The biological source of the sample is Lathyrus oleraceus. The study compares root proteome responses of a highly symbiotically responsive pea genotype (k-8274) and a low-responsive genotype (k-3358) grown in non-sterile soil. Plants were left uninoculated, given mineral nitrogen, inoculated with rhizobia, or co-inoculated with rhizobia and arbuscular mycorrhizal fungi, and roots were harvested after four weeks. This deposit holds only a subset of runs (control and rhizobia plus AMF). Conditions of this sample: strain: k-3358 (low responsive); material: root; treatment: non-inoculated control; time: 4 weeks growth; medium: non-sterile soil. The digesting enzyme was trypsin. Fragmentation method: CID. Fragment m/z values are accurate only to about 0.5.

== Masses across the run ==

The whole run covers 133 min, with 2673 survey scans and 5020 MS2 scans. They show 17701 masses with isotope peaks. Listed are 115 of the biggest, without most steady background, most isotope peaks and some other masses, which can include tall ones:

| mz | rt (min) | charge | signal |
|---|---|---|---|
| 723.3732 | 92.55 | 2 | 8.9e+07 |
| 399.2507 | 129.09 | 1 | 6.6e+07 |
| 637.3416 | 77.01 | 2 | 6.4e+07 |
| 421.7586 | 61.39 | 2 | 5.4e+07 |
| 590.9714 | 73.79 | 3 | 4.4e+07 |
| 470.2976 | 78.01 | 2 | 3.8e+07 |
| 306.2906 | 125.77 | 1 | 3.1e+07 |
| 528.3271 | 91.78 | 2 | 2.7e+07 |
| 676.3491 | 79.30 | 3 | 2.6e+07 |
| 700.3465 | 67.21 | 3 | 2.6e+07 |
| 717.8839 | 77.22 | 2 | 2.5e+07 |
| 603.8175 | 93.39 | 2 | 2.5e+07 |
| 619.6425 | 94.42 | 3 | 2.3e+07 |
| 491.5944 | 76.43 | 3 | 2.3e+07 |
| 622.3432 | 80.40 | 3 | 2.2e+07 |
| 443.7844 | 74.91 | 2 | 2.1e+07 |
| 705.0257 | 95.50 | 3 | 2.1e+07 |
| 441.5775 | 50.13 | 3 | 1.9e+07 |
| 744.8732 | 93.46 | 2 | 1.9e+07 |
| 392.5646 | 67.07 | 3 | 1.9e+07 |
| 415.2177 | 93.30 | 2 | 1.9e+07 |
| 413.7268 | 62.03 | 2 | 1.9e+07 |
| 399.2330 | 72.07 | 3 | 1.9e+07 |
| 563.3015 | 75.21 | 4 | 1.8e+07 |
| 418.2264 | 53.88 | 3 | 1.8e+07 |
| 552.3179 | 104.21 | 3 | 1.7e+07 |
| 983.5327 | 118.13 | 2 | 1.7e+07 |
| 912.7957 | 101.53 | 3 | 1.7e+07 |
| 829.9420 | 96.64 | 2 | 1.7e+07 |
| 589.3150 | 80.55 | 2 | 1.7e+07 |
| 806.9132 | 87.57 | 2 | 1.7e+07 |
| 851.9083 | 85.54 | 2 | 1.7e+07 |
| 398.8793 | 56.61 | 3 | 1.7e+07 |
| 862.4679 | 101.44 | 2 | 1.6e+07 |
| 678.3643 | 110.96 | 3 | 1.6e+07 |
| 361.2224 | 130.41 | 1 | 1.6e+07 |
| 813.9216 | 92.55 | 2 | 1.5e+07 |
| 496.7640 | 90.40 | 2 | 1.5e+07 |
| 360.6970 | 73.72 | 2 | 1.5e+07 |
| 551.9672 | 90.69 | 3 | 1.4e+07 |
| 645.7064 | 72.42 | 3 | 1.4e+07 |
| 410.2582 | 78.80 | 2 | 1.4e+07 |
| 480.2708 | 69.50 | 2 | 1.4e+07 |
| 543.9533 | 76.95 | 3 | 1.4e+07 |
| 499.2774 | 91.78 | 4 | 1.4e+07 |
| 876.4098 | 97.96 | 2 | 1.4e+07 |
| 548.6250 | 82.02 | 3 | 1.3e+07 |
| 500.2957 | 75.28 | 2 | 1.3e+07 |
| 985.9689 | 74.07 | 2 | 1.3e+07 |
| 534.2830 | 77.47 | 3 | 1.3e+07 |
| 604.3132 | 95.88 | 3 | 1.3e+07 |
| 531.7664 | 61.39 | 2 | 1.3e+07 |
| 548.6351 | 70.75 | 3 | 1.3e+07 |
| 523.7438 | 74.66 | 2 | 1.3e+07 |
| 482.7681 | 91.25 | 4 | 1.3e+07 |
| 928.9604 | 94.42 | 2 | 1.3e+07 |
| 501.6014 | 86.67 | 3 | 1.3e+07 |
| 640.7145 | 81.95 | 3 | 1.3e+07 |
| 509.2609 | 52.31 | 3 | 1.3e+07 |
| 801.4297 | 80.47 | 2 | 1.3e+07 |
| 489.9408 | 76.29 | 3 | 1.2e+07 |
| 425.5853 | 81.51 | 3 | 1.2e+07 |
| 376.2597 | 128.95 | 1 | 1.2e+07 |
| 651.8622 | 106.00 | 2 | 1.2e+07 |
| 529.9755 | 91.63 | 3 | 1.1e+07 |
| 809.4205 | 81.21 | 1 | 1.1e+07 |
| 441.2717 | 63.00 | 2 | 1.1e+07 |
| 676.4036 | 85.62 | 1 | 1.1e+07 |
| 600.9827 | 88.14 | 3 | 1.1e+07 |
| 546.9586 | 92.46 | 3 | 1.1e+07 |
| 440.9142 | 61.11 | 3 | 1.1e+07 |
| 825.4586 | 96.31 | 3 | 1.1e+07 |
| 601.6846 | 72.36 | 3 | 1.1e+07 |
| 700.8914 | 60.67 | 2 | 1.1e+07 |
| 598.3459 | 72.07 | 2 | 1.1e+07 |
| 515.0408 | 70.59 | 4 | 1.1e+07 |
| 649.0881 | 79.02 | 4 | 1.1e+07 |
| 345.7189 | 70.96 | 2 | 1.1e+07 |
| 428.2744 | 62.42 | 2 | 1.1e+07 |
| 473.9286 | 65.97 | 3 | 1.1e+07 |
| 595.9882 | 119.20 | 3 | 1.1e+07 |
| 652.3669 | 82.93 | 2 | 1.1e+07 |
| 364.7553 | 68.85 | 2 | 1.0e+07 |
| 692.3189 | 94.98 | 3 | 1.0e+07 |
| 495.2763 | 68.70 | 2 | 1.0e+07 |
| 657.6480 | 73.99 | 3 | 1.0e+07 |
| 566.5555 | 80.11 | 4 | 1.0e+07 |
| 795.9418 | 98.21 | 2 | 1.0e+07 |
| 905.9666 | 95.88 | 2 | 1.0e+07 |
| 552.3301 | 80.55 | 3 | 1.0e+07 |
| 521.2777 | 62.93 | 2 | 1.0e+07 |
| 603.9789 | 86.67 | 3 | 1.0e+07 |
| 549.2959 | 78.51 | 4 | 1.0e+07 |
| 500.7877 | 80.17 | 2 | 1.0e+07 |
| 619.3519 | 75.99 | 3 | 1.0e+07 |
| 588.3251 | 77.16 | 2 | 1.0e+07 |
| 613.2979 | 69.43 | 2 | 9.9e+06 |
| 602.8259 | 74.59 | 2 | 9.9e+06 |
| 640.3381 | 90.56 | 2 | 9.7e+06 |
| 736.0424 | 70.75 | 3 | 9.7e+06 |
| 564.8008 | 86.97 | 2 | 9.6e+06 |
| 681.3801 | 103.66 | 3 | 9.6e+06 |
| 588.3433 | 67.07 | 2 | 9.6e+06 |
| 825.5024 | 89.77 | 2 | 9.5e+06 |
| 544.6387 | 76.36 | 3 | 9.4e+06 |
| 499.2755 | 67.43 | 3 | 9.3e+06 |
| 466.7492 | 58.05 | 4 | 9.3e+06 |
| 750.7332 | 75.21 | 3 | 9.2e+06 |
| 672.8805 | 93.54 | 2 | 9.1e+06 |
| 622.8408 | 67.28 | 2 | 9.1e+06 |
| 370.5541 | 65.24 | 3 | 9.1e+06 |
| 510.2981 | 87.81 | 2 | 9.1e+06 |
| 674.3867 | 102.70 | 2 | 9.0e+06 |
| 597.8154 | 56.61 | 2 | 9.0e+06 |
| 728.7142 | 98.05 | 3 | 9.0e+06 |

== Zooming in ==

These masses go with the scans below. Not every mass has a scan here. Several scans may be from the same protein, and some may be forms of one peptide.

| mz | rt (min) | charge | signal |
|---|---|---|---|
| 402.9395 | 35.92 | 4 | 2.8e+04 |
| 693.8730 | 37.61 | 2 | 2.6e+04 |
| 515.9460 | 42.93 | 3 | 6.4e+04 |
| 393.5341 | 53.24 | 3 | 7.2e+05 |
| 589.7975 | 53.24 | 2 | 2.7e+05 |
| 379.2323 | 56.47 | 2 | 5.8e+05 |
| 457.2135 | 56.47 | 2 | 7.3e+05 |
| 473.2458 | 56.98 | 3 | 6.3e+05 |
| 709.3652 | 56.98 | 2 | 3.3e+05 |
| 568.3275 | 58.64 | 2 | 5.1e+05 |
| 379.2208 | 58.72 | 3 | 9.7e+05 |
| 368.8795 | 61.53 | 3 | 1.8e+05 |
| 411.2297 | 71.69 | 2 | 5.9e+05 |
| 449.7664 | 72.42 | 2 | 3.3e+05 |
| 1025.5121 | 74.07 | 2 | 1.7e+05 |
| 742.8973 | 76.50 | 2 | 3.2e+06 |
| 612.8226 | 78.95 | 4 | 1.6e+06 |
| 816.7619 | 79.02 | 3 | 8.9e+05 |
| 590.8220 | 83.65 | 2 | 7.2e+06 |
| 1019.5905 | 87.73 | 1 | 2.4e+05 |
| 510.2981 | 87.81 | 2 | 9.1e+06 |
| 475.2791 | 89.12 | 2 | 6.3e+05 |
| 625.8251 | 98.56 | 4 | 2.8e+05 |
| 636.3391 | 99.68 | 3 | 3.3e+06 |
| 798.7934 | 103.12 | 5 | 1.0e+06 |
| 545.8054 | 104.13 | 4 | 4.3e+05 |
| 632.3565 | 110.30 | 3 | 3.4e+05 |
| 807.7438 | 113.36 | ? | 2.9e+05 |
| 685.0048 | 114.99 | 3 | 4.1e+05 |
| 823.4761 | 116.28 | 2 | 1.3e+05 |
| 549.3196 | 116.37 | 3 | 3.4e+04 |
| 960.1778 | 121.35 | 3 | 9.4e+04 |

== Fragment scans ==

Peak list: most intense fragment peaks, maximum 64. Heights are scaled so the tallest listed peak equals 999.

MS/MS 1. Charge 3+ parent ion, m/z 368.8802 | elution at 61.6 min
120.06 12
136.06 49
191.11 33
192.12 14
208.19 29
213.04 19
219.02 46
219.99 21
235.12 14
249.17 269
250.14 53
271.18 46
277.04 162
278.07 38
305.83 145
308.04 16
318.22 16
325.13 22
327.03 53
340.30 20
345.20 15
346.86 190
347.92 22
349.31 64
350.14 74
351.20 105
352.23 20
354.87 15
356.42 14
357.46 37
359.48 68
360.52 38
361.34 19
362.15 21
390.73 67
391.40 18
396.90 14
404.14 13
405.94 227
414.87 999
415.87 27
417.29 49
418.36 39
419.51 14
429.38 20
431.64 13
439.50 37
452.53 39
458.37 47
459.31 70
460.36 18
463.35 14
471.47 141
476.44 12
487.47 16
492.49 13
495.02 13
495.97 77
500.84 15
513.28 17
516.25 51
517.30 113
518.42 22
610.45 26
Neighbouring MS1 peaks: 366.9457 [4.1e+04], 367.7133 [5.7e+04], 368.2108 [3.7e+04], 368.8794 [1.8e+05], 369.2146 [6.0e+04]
What each peak is:
ion	m/z
y(5)	610.45
y(5)++	305.83
y(6)++	349.31
y(7)++	414.87
y(8)++	471.47
y(7)-H2O++	405.94
a(2)	249.17
b(2) or y(7)+++	277.04
Potential peptides:
1) YLMSPPIRK (0.85)

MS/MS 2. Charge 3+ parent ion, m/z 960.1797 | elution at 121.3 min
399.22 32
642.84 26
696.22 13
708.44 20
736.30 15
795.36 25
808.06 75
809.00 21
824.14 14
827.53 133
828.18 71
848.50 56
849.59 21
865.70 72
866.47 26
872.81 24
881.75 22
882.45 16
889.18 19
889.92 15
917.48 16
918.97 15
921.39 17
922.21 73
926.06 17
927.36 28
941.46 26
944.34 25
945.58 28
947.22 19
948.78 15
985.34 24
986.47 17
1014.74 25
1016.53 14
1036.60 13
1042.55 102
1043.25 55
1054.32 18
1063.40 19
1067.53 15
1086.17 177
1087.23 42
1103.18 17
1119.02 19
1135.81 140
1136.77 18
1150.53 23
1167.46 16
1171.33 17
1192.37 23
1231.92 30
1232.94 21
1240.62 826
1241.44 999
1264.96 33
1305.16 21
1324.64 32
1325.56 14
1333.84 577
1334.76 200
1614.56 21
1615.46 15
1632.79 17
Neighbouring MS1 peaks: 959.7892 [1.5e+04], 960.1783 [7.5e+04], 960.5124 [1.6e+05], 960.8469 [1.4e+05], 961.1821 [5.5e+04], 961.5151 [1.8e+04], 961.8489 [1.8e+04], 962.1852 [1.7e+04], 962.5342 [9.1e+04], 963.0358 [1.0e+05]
What each peak is:
ion	m/z
y(8)	848.50
y(11)++	642.84
y(14)++	808.06
y(15)++	865.70
y(16)++	922.21
y(19)++	1042.55
y(20)++	1086.17
y(21)++	1135.81
y(22)++	1192.37
y(23)++	1240.62
y(23)+++	827.53
y(24)++	1305.16
y(25)++	1333.84
y(26)+++	927.36
b(4)	399.22
b(13)	1264.96
y(8) isotope	849.59
Potential peptides:
1) VIGEPIVSGLALDGSWLWHPDFVTAAK (0.99)

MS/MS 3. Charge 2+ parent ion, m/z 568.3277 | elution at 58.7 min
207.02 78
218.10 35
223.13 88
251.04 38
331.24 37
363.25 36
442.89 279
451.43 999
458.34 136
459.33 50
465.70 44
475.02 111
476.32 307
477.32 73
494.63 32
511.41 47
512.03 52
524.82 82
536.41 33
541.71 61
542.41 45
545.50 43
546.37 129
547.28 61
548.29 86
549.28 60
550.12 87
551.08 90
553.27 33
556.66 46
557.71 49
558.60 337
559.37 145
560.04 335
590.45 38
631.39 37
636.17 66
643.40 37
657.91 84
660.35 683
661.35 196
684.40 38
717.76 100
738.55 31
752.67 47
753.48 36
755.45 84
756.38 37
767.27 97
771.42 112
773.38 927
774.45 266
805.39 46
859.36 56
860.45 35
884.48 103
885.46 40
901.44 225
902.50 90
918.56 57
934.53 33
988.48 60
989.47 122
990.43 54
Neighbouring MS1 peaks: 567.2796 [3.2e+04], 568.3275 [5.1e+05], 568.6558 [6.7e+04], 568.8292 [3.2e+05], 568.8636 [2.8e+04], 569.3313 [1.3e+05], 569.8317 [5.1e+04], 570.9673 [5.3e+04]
What each peak is:
ion	m/z
y(2)	218.10
y(3)	331.24
y(5)	546.37
y(6)	660.35
y(7)	773.38
y(8)++	451.43
y(9)++	524.82
b(3)	363.25
b(4)	476.32
b(5)	590.45
b(7)	805.39
b(8)	918.56
b(9)	989.47
y(6)-NH3	643.40
y(7)-H2O	755.45
y(8)-NH3	884.48
b(4)-H2O	458.34
a(2)	207.02
y(8) or b(8)-NH3	901.44
b(4) isotope	477.32
y(5) isotope	547.28
y(6) isotope	661.35
y(7) isotope	774.45
y(8)-NH3 isotope	885.46
b(9) isotope	990.43
Potential peptides:
1) SFKINSQLAK (0.99)

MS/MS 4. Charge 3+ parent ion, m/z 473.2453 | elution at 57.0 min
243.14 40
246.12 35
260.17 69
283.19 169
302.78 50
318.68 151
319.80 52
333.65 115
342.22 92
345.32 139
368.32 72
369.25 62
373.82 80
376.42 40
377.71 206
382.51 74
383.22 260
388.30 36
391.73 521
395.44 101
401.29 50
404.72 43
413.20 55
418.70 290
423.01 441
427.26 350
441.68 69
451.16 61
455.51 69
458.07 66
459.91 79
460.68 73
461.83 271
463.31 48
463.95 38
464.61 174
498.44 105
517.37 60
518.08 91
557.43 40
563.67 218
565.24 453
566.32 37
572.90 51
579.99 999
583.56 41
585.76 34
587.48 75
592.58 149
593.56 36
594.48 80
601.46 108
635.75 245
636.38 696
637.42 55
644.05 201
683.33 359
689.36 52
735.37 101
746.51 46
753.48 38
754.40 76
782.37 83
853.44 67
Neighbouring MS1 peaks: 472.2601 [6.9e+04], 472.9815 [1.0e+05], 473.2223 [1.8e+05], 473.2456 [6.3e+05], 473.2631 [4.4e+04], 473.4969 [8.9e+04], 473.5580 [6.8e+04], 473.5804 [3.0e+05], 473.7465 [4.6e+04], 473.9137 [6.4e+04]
What each peak is:
ion	m/z
y(5)	565.24
y(5)++	283.19
y(6)++	318.68
y(7)	735.37
y(7)++	368.32
y(8)++	441.68
b(7)	683.33
b(7)++	342.22
b(8)	782.37
b(8)++	391.73
b(9)	853.44
b(9)++	427.26
b(12)++	585.76
y(6) or b(13)++	636.38
y(5) isotope	566.32
Potential peptides:
1) VHGGANFVAPGYTK (0.90)

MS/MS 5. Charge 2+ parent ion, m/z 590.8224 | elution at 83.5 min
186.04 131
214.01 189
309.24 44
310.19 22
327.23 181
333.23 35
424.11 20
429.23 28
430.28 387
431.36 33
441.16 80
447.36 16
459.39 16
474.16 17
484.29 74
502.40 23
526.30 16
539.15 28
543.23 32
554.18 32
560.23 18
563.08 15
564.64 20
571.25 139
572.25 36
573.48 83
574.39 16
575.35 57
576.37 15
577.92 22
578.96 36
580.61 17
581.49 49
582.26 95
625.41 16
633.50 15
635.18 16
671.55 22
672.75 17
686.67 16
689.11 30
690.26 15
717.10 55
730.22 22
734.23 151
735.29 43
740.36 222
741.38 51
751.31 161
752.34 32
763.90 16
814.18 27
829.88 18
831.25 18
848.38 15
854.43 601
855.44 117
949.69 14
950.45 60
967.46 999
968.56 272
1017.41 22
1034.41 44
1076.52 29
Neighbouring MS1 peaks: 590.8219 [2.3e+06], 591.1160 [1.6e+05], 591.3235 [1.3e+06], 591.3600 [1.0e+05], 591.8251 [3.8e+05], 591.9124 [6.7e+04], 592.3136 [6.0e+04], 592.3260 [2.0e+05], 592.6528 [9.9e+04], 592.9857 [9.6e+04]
What each peak is:
ion	m/z
y(3)	333.23
y(4)	430.28
y(6)	740.36
y(7)	854.43
y(8)	967.46
y(8)++	484.29
b(2)	214.01
b(3)	327.23
b(4)	441.16
b(6)	751.31
b(7)	848.38
b(9)	1034.41
y(5)-H2O	575.35
y(8)-NH3	950.45
b(3)-H2O	309.24
b(4)-NH3	424.11
b(5)-NH3	571.25
b(6)-NH3	734.23
b(9)-NH3	1017.41
a(2)	186.04
y(4) isotope	431.36
b(5)-NH3 isotope	572.25
y(5)-H2O isotope	576.37
b(6)-NH3 isotope	735.29
y(6) isotope	741.38
b(6) isotope	752.34
y(7) isotope	855.44
y(8) isotope	968.56
Potential peptides:
1) NVLNFYPSVK (0.99)

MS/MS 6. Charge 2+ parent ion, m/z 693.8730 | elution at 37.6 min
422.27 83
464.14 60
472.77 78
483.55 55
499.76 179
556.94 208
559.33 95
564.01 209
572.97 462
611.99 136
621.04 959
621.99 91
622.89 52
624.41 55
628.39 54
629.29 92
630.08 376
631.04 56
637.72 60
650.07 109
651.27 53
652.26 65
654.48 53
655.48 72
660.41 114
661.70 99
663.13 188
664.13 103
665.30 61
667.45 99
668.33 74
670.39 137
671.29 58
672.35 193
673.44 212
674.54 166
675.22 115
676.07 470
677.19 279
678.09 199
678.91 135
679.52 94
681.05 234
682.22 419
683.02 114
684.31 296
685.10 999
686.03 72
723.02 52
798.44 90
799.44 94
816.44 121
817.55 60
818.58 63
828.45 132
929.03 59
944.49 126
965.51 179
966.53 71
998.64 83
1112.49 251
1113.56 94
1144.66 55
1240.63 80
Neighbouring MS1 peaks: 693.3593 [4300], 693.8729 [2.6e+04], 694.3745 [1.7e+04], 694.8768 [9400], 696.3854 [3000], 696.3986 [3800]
What each peak is:
ion	m/z
y(3)	422.27
y(4)	559.33
y(6)	816.44
y(7)	944.49
y(7)++	472.77
y(9)	1144.66
y(9)++	572.97
b(7)	828.45
b(8)	965.51
b(9)	1112.49
b(9)++	556.94
b(10)	1240.63
b(10)++	621.04
y(5)-H2O	670.39
y(6)-H2O	798.44
y(6)-NH3	799.44
y(10)-H2O++	628.39
p-H2O++	685.10
y(6) isotope	817.55
b(8) isotope	966.53
b(9) isotope	1113.56
Potential peptides:
1) LEAEKQEHFKK (0.99)

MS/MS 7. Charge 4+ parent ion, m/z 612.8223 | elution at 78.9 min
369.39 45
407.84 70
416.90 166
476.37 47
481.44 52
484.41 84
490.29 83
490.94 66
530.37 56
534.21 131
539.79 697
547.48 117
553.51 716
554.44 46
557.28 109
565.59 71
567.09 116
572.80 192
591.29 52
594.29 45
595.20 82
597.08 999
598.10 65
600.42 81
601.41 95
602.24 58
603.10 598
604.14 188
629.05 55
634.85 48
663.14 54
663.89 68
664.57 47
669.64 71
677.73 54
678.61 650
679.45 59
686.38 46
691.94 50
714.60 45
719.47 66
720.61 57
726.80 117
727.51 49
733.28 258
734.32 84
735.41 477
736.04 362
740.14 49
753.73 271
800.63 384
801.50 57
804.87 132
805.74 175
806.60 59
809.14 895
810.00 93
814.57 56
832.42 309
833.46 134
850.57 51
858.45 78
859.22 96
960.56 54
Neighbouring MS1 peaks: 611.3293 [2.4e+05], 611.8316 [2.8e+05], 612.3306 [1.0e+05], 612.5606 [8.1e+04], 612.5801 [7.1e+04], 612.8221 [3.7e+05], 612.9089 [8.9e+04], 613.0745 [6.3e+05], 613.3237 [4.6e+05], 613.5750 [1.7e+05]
What each peak is:
ion	m/z
y(5)	530.37
y(11)++	553.51
y(12)++	597.08
y(13)++	678.61
y(14)++	735.41
y(15)++	809.14
y(15)+++	539.79
y(16)++	858.45
y(16)+++	572.80
b(7)	733.28
b(8)	832.42
b(8)++	416.90
b(9)++	490.29
b(10)++	547.48
b(7) isotope	734.32
b(8) isotope	833.46
Potential peptides:
1) FKAGDTLVFNYSPGAHNVVAVNK (0.90)

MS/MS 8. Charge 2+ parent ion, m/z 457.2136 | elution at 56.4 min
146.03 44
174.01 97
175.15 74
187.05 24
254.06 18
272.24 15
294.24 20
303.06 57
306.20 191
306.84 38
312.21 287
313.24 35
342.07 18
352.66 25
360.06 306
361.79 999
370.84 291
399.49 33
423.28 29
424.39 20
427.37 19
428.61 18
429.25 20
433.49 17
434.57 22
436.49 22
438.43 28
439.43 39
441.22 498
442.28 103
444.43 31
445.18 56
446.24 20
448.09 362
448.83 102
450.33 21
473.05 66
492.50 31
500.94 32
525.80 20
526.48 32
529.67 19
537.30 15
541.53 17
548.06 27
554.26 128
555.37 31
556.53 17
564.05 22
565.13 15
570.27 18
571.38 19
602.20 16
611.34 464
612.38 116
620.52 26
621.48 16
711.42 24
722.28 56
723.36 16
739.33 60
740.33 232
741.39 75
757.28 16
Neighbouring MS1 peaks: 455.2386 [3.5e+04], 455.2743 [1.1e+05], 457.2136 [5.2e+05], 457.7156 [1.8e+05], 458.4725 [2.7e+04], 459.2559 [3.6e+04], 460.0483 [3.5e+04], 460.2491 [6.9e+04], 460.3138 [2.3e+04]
What each peak is:
ion	m/z
y(2)	312.21
y(3)	441.22
y(4)	554.26
y(5)	611.34
y(5)++	306.20
y(6)	740.33
y(6)++	370.84
b(1)	174.01
b(2)	303.06
b(3)	360.06
b(6)	739.33
y(6)-H2O++	361.79
a(1)	146.03
a(4)	445.18
p-H2O++	448.09
y(3) isotope	442.28
y(4) isotope	555.37
y(5) isotope	612.38
y(6) isotope	741.39
Potential peptides:
1) [+42.0106]-MEGIEHR (0.99)

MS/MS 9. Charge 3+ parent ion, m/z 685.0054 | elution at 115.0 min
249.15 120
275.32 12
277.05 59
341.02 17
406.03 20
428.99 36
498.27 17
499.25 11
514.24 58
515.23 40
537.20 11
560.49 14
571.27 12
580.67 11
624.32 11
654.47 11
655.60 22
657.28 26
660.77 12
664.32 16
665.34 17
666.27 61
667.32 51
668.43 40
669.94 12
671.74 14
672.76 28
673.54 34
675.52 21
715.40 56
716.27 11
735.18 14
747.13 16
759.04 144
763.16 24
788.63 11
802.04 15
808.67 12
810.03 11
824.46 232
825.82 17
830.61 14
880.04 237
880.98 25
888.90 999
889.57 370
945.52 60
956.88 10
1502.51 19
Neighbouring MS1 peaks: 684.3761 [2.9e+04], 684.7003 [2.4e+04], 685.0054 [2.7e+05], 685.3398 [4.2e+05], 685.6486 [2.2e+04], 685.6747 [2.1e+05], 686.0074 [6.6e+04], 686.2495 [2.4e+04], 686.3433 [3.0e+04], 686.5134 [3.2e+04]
What each peak is:
ion	m/z
y(6)	675.52
y(12)++	715.40
y(13)++	759.04
y(14)++	824.46
y(15)++	888.90
b(2)	277.05
y(6)-H2O	657.28
y(15)-H2O++	880.04
a(2)	249.15
Potential peptides:
1) YIEMSPFSYLFDGLDKK (0.99)

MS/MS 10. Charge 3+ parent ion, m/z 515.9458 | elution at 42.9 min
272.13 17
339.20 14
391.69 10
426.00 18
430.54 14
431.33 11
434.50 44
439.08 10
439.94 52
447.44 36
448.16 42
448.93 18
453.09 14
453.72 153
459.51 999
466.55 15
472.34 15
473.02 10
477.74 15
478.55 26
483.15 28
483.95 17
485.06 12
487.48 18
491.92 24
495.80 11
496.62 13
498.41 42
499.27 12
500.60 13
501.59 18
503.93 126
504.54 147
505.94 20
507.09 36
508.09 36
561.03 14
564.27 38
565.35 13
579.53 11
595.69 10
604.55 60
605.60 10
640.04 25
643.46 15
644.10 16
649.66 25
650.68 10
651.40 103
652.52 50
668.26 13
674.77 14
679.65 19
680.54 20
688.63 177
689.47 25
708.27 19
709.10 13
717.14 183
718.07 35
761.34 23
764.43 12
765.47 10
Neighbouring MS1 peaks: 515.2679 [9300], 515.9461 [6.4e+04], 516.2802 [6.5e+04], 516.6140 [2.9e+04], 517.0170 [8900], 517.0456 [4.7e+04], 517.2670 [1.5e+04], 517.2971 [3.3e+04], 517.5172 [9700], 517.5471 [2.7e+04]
What each peak is:
ion	m/z
y(5)	564.27
y(6)	651.40
y(9)++	503.93
y(11)++	604.55
y(12)++	640.04
y(13)++	688.63
y(13)+++	459.51
y(14)++	717.14
b(9)++	448.16
b(10)++	491.92
y(5) isotope	565.35
y(6) isotope	652.52
Potential peptides:
1) IGPASNKNLSTQTSK (0.99)

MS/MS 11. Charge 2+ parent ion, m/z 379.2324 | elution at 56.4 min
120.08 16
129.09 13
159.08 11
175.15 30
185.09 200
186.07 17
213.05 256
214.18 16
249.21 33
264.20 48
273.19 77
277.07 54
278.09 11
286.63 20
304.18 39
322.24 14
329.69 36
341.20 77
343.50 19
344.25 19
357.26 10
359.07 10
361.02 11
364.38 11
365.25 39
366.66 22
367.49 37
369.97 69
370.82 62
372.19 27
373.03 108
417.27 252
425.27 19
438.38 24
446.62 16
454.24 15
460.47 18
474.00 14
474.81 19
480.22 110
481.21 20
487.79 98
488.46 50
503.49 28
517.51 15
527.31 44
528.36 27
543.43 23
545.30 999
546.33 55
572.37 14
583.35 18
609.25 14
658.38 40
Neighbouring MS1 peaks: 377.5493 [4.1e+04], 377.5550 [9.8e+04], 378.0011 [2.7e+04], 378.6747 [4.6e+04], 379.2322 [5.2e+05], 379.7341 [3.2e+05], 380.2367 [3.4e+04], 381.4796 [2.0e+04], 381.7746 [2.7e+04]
What each peak is:
ion	m/z
y(1)	175.15
y(3)	417.27
y(5)	545.30
y(5)++	273.19
y(6)	658.38
y(6)++	329.69
b(2)	213.05
b(4)	341.20
y(5)-H2O	527.31
a(2)	185.09
y(5) isotope	546.33
Potential peptides:
1) VIGAELR (0.90)
2) VLAAVER (0.05)

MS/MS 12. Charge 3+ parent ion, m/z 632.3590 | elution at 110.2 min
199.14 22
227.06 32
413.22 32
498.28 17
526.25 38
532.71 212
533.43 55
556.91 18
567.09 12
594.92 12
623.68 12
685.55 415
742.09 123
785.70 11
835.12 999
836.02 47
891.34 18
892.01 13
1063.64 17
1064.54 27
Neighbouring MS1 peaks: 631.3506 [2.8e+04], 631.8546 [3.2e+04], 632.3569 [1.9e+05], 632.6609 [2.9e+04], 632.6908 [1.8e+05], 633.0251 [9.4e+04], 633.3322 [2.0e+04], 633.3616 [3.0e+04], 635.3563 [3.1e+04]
What each peak is:
ion	m/z
y(11)++	685.55
y(12)++	742.09
y(13)++	835.12
b(2)	227.06
b(3)	413.22
b(4)	526.25
b(9)	1063.64
b(9)++	532.71
a(2)	199.14
Potential peptides:
1) ILWIPIVNNWDDIRK (0.99)

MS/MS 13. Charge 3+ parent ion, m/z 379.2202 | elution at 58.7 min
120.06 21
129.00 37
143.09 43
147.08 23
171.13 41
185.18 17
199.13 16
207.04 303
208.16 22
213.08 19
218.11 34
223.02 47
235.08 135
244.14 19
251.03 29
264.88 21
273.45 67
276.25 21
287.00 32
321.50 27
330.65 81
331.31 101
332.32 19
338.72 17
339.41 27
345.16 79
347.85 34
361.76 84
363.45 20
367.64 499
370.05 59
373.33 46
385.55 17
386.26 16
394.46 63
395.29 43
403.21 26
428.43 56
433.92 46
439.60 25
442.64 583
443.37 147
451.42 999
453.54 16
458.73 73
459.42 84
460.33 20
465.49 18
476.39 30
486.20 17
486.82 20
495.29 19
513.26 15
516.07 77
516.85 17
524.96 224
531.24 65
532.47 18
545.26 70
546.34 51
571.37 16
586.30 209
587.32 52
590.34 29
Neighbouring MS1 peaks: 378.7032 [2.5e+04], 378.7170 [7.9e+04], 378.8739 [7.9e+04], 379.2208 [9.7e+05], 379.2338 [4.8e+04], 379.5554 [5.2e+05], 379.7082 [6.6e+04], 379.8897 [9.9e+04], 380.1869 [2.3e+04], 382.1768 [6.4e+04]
Same neutral mass as scan 3, in a different charge state and at about the same time. Shared peaks include scan 3's b(4), b(5), y(2), y(3), y(8)++ and y(9)++.
What each peak is:
ion	m/z
y(1)	147.08
y(2)	218.11
y(3)	331.31
y(4)	459.42
y(8)++	451.42
y(9)++	524.96
b(2)	235.08
b(4)	476.39
b(5)	590.34
a(2)	207.04
immonium F	120.06
y(4) isotope	460.33
Potential peptides:
1) SFKINSQLAK (0.99)

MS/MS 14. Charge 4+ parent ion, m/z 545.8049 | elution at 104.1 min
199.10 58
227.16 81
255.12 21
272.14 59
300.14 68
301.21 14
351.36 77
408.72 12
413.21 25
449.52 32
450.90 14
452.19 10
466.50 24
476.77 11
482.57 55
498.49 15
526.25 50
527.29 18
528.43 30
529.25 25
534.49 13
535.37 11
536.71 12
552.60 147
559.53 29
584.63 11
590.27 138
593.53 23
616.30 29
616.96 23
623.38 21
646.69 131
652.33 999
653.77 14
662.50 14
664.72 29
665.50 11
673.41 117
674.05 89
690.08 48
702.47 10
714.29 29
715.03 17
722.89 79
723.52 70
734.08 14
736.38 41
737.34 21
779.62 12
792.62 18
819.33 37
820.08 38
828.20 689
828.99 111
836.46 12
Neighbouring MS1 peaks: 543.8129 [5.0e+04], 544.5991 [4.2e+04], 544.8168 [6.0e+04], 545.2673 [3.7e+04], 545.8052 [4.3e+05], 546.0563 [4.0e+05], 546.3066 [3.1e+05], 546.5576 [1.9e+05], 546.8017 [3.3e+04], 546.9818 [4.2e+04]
Relative to scan 12, the neutral mass is about 285.14 Da heavier. The peaks in common include scan 12's b(2), b(3) and b(4). Moved by the same mass, divided by the ion's charge: scan 12's y(11)++ to 828.20 (y(13)++ here).
What each peak is:
ion	m/z
y(10)++	673.41
y(11)++	722.89
y(13)++	828.20
y(13)+++	552.60
y(14)+++	590.27
y(15)+++	652.33
b(2)	227.16
b(3)	413.21
b(4)	526.25
b(5)	623.38
b(6)	736.38
a(2)	199.10
b(4) isotope	527.29
b(6) isotope	737.34
Potential peptides:
1) ILWIPIVNNWDDIRKER (0.99)

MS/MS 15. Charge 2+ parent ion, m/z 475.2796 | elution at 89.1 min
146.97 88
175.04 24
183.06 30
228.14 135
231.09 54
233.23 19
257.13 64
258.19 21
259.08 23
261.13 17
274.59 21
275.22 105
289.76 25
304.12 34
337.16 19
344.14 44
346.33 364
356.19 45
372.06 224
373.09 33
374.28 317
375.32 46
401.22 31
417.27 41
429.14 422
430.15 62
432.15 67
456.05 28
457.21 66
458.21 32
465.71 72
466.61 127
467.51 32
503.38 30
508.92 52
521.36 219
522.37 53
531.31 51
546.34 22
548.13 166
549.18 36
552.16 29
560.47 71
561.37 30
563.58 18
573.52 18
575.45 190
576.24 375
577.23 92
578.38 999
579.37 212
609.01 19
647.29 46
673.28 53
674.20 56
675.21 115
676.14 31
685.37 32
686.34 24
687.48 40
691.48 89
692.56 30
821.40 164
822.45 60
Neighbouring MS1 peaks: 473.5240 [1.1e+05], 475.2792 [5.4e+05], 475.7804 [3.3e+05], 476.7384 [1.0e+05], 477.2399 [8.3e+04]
What each peak is:
ion	m/z
y(1)	146.97
y(2)	275.22
y(3)	374.28
y(4)	521.36
y(5)	578.38
y(6)	691.48
y(6)++	346.33
b(2)	259.08
b(3)	372.06
b(4)	429.14
b(5)	576.24
b(6)	675.21
y(7)-NH3	821.40
a(2)	231.09
a(3)	344.14
a(4)	401.22
b(3) isotope	373.09
y(3) isotope	375.32
b(4) isotope	430.15
y(4) isotope	522.37
b(5) isotope	577.23
y(5) isotope	579.37
b(6) isotope	676.14
y(6) isotope	692.56
y(7)-NH3 isotope	822.45
Potential peptides:
1) [-17.0265]-QFLGFVKK (0.99)

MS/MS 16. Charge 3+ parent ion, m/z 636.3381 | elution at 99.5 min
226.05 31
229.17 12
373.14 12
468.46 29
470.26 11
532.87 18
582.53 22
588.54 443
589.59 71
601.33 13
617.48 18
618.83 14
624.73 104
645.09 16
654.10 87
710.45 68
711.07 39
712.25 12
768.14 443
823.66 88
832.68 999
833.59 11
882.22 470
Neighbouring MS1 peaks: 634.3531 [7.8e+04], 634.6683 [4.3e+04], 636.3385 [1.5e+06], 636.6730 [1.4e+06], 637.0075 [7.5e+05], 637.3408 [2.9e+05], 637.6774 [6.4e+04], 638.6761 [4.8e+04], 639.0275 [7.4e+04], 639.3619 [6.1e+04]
What each peak is: no ion series assigned
Potential peptides: no reliable match

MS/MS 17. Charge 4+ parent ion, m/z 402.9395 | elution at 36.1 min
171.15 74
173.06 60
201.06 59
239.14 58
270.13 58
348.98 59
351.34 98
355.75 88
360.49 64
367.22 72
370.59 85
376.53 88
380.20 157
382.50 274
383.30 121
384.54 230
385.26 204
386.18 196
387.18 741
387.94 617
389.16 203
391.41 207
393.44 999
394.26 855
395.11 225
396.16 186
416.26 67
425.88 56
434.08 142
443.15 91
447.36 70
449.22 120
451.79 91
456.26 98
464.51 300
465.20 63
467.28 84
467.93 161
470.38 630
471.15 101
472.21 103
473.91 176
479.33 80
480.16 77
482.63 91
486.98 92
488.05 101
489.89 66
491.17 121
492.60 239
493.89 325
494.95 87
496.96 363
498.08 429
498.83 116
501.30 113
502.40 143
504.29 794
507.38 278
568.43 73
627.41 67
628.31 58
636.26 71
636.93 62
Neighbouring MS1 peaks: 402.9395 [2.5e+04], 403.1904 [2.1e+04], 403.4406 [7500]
What each peak is: no ion series assigned
Potential peptides: no peptide assigned

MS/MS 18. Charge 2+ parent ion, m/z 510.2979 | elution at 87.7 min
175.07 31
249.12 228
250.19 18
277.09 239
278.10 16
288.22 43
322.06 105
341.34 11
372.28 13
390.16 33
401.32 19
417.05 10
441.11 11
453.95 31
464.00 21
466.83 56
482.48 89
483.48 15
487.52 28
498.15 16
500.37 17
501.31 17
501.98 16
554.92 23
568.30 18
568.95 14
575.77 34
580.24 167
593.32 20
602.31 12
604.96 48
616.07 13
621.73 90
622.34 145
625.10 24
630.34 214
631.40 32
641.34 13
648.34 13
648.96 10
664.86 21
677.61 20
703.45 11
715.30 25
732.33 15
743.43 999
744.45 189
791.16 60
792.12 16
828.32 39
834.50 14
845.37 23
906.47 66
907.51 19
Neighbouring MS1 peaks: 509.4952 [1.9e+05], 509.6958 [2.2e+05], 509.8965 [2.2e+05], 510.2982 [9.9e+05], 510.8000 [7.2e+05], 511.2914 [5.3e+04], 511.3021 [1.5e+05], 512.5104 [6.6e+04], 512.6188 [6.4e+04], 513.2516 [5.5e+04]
What each peak is:
ion	m/z
y(1)	175.07
y(2)	288.22
y(5)	630.34
y(6)	743.43
y(7)	906.47
y(7)++	453.95
b(2)	277.09
b(3)	390.16
b(7)	845.37
b(6)-NH3	715.30
a(2)	249.12
y(5) isotope	631.40
y(6) isotope	744.45
y(7) isotope	907.51
Potential peptides:
1) IYLDNLIR (0.99)

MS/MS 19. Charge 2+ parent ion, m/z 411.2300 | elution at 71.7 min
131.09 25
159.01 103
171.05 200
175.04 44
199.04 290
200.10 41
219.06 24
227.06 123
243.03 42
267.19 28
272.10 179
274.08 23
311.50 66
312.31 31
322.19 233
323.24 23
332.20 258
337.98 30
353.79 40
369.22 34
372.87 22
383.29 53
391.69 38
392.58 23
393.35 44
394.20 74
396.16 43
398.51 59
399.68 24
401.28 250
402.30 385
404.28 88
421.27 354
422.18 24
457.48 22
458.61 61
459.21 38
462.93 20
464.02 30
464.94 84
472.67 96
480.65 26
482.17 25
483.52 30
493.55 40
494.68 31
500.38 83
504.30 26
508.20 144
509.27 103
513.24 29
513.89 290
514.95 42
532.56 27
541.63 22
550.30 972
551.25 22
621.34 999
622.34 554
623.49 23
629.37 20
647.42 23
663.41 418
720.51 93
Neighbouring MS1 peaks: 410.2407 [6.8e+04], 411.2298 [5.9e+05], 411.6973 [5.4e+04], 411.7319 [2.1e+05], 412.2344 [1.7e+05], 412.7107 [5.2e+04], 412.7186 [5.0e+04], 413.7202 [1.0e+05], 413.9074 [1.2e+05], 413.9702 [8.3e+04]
What each peak is:
ion	m/z
y(1)	175.04
y(2)	322.19
y(3)	421.27
y(4)	550.30
y(5)	663.41
y(5)++	332.20
y(6)	720.51
b(2)	159.01
b(3)	272.10
b(4)	401.28
b(5)	500.38
b(6)	647.42
y(3)-NH3	404.28
b(4)-H2O	383.29
b(6)-H2O	629.37
a(2)	131.09
p-H2O++	402.30
y(3) isotope	422.18
y(4) isotope	551.25
Potential peptides:
1) TGLEVFR (0.99)

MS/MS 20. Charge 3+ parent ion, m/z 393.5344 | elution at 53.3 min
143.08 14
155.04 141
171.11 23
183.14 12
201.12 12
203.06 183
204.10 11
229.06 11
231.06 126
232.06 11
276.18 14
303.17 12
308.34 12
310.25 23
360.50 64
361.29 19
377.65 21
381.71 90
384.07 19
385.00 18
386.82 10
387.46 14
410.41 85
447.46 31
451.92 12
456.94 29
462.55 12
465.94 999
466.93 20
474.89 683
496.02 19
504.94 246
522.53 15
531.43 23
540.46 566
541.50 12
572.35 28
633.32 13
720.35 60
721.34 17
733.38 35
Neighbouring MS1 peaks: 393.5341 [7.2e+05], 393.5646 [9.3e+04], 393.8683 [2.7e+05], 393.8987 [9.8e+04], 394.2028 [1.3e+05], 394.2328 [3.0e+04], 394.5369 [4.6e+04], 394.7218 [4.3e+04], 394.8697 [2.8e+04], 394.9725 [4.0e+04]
What each peak is:
ion	m/z
y(2)	310.25
y(3)	447.46
y(6)	720.35
y(7)++	410.41
y(8)++	474.89
y(9)++	540.46
b(2)	231.06
y(8)-H2O++	465.94
y(9)-H2O++	531.43
a(2)	203.06
y(6) isotope	721.34
Potential peptides:
1) VMEVSSVHYK (0.99)

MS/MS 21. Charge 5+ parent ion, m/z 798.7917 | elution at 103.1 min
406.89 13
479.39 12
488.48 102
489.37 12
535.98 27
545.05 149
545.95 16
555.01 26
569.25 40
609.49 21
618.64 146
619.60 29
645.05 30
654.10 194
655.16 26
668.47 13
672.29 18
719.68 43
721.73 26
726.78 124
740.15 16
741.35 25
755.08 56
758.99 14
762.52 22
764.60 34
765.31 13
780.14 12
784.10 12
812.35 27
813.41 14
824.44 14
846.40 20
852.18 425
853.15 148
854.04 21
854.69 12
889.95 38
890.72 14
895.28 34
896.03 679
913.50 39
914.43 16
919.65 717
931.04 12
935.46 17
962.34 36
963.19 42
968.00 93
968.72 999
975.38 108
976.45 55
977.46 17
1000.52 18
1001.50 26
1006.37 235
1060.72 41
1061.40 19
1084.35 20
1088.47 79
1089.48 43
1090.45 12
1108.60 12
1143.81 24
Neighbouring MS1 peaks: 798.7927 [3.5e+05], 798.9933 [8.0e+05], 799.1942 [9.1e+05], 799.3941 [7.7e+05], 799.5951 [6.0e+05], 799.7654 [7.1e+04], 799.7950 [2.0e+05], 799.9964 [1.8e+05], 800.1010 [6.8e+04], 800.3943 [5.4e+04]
What each peak is:
ion	m/z
y(9)++	555.01
y(21)+++	852.18
b(6)	741.35
b(7)	812.35
b(8)	975.38
b(8)++	488.48
b(9)	1088.47
b(9)++	545.05
b(11)++	654.10
b(19)++	1143.81
b(10)++ or y(10)++	618.64
b(7) isotope	813.41
b(8) isotope	976.45
b(9) isotope	1089.48
Potential peptides:
1) RPWATEAYLFAMFDENQKSPELEKHFGVFYPNK (0.90)

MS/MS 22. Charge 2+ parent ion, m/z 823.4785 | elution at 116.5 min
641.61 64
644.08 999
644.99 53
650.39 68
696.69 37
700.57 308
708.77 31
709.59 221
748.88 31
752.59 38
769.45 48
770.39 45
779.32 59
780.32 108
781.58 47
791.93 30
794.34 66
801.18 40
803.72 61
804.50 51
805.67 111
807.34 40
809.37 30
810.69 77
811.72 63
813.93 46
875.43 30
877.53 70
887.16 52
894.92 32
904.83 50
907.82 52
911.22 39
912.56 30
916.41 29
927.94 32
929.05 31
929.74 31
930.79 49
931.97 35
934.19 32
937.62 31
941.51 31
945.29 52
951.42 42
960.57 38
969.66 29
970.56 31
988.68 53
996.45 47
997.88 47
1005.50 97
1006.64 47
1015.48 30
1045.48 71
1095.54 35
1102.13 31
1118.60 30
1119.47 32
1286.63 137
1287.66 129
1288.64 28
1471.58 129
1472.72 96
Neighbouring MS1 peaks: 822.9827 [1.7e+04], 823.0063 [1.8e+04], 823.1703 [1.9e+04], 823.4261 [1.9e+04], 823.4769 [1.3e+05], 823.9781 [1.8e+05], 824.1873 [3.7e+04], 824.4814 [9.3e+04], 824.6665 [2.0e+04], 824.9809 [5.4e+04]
What each peak is:
ion	m/z
y(5)	650.39
y(7)	877.53
y(8)	1005.50
y(9)	1118.60
y(11)	1286.63
y(11)++	644.08
y(12)++	700.57
b(7)	769.45
b(9)	996.45
b(13)	1471.58
y(8) isotope	1006.64
b(13) isotope	1472.72
Potential peptides:
1) FVLPAIQNIYQAIR (0.99)

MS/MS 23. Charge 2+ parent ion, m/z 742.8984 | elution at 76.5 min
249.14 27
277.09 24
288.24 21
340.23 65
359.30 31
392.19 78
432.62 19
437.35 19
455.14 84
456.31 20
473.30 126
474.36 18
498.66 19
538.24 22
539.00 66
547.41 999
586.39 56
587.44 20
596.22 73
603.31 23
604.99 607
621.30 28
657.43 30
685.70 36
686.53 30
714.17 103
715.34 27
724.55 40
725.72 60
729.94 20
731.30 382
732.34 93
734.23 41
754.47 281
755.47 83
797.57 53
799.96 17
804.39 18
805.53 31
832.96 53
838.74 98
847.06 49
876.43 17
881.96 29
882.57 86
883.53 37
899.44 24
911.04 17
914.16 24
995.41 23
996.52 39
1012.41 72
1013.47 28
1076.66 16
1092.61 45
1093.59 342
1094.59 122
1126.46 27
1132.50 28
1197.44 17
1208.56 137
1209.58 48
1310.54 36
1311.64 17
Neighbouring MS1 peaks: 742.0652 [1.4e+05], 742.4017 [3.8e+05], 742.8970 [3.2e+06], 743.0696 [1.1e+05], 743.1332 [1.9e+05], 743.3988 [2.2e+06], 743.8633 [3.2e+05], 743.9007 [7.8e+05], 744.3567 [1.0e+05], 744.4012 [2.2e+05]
What each peak is:
ion	m/z
y(2)	288.24
y(3)	359.30
y(4)	473.30
y(5)	586.39
y(6)	657.43
y(7)	754.47
y(8)	882.57
y(9)	996.52
y(10)	1093.59
y(10)++	547.41
y(11)	1208.56
y(11)++	604.99
b(2)	277.09
b(3)	392.19
b(5)	603.31
b(6)	731.30
b(8)	899.44
b(9)	1012.41
b(10)	1126.46
b(12)	1310.54
y(4)-H2O	455.14
b(6)-NH3	714.17
b(9)-NH3	995.41
a(2)	249.14
y(4) isotope	474.36
y(5) isotope	587.44
b(6)-NH3 isotope	715.34
b(6) isotope	732.34
y(7) isotope	755.47
y(8) isotope	883.53
b(9) isotope	1013.47
y(10) isotope	1094.59
y(11) isotope	1209.58
b(12) isotope	1311.64
Potential peptides:
1) LYDPNQPALNALR (0.99)

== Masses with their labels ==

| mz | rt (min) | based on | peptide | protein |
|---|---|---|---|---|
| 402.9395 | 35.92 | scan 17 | unknown | - |
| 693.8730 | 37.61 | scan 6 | LEAEKQEHFKK | TCTP |
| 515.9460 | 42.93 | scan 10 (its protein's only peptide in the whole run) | IGPASNKNLSTQTSK | Polyadenylate-binding protein rbp45 (A0A9D4X9B6) (rests on one peptide) |
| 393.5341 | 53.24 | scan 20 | VMEVSSVHYK | Protein SIEVE ELEMENT OCCLUSION B (A0A9D5A751) |
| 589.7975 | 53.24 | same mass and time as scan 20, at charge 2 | VMEVSSVHYK | Protein SIEVE ELEMENT OCCLUSION B (A0A9D5A751) |
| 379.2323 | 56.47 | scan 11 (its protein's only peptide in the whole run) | VIGAELR | SMP domain-containing protein (A0A9D4W6B4) (rests on one peptide) |
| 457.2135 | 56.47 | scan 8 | [+42.0106]-MEGIEHR | soluble epoxide hydrolase (A0A9D4XN92) |
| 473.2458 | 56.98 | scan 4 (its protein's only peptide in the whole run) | VHGGANFVAPGYTK | a variant or close relative of TRG-31 (rests on one peptide) |
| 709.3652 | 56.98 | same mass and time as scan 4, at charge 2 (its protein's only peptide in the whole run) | VHGGANFVAPGYTK | a variant or close relative of TRG-31 (rests on one peptide) |
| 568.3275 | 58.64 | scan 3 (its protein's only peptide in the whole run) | SFKINSQLAK | Non-specific lipid-transfer protein (A0A9D5GYA8) (rests on one peptide) |
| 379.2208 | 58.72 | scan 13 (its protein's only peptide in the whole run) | SFKINSQLAK | Non-specific lipid-transfer protein (A0A9D5GYA8) (rests on one peptide) |
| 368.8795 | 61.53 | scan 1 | YLMSPPIRK | dihydropyrimidinase (A0A9D4Y6S0) |
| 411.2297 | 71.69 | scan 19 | TGLEVFR | Protein SIEVE ELEMENT OCCLUSION B (A0A9D5A751) |
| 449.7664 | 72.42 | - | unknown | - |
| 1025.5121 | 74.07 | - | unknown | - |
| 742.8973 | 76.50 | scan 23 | LYDPNQPALNALR | Glucan endo-1,3-beta-glucosidase (Q03467) |
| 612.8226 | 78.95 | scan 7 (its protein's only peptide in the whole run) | FKAGDTLVFNYSPGAHNVVAVNK | Basic blue protein (A0A9D4ZW21) (rests on one peptide) |
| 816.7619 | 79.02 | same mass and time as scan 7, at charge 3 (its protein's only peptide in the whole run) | FKAGDTLVFNYSPGAHNVVAVNK | Basic blue protein (A0A9D4ZW21) (rests on one peptide) |
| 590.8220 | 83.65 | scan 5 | NVLNFYPSVK | Glucan endo-1,3-beta-glucosidase (Q03467) |
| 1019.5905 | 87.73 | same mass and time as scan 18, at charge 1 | IYLDNLIR | Glucan endo-1,3-beta-glucosidase (Q03467) |
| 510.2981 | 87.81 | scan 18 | IYLDNLIR | Glucan endo-1,3-beta-glucosidase (Q03467) |
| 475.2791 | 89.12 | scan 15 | [-17.0265]-QFLGFVKK | TCTP |
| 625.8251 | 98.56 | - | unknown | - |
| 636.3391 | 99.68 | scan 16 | unknown | - |
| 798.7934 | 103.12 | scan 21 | RPWATEAYLFAMFDENQKSPELEKHFGVFYPNK | Glucan endo-1,3-beta-glucosidase (Q03467) |
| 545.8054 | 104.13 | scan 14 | ILWIPIVNNWDDIRKER | Protein SIEVE ELEMENT OCCLUSION B (A0A9D5A751) |
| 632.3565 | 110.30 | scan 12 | ILWIPIVNNWDDIRK | Protein SIEVE ELEMENT OCCLUSION B (A0A9D5A751) |
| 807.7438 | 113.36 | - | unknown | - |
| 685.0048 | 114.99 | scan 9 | YIEMSPFSYLFDGLDKK | dihydropyrimidinase (A0A9D4Y6S0) |
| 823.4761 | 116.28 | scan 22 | FVLPAIQNIYQAIR | a variant or close relative of Glucan endo-1,3-beta-glucosidase (Q03467) |
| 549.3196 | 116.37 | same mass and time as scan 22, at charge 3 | FVLPAIQNIYQAIR | a variant or close relative of Glucan endo-1,3-beta-glucosidase (Q03467) |
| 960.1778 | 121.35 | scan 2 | VIGEPIVSGLALDGSWLWHPDFVTAAK | dihydropyrimidinase (A0A9D4Y6S0) |

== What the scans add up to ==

- Scans 1, 2 and 9: 3 peptides of dihydropyrimidinase (KIW84_020585, A0A9D4Y6S0). These scans cover residues 314-349 and 507-523 of its 542 residues.
- Scans 5, 18, 21, 22 and 23: 5 peptides of Glucan endo-1,3-beta-glucosidase (Q03467) or of its close relatives.
- Scans 6 and 15: 2 peptides of Translationally-controlled tumor protein homolog (TCTP, P50906). These scans cover residues 85-92 and 101-111 of its 167 residues.
- Scans 12, 14, 19 and 20: 4 peptides of Protein SIEVE ELEMENT OCCLUSION B (KIW84_063692, A0A9D5A751). These scans cover residues 322-328, 374-390 and 664-673 of its 685 residues.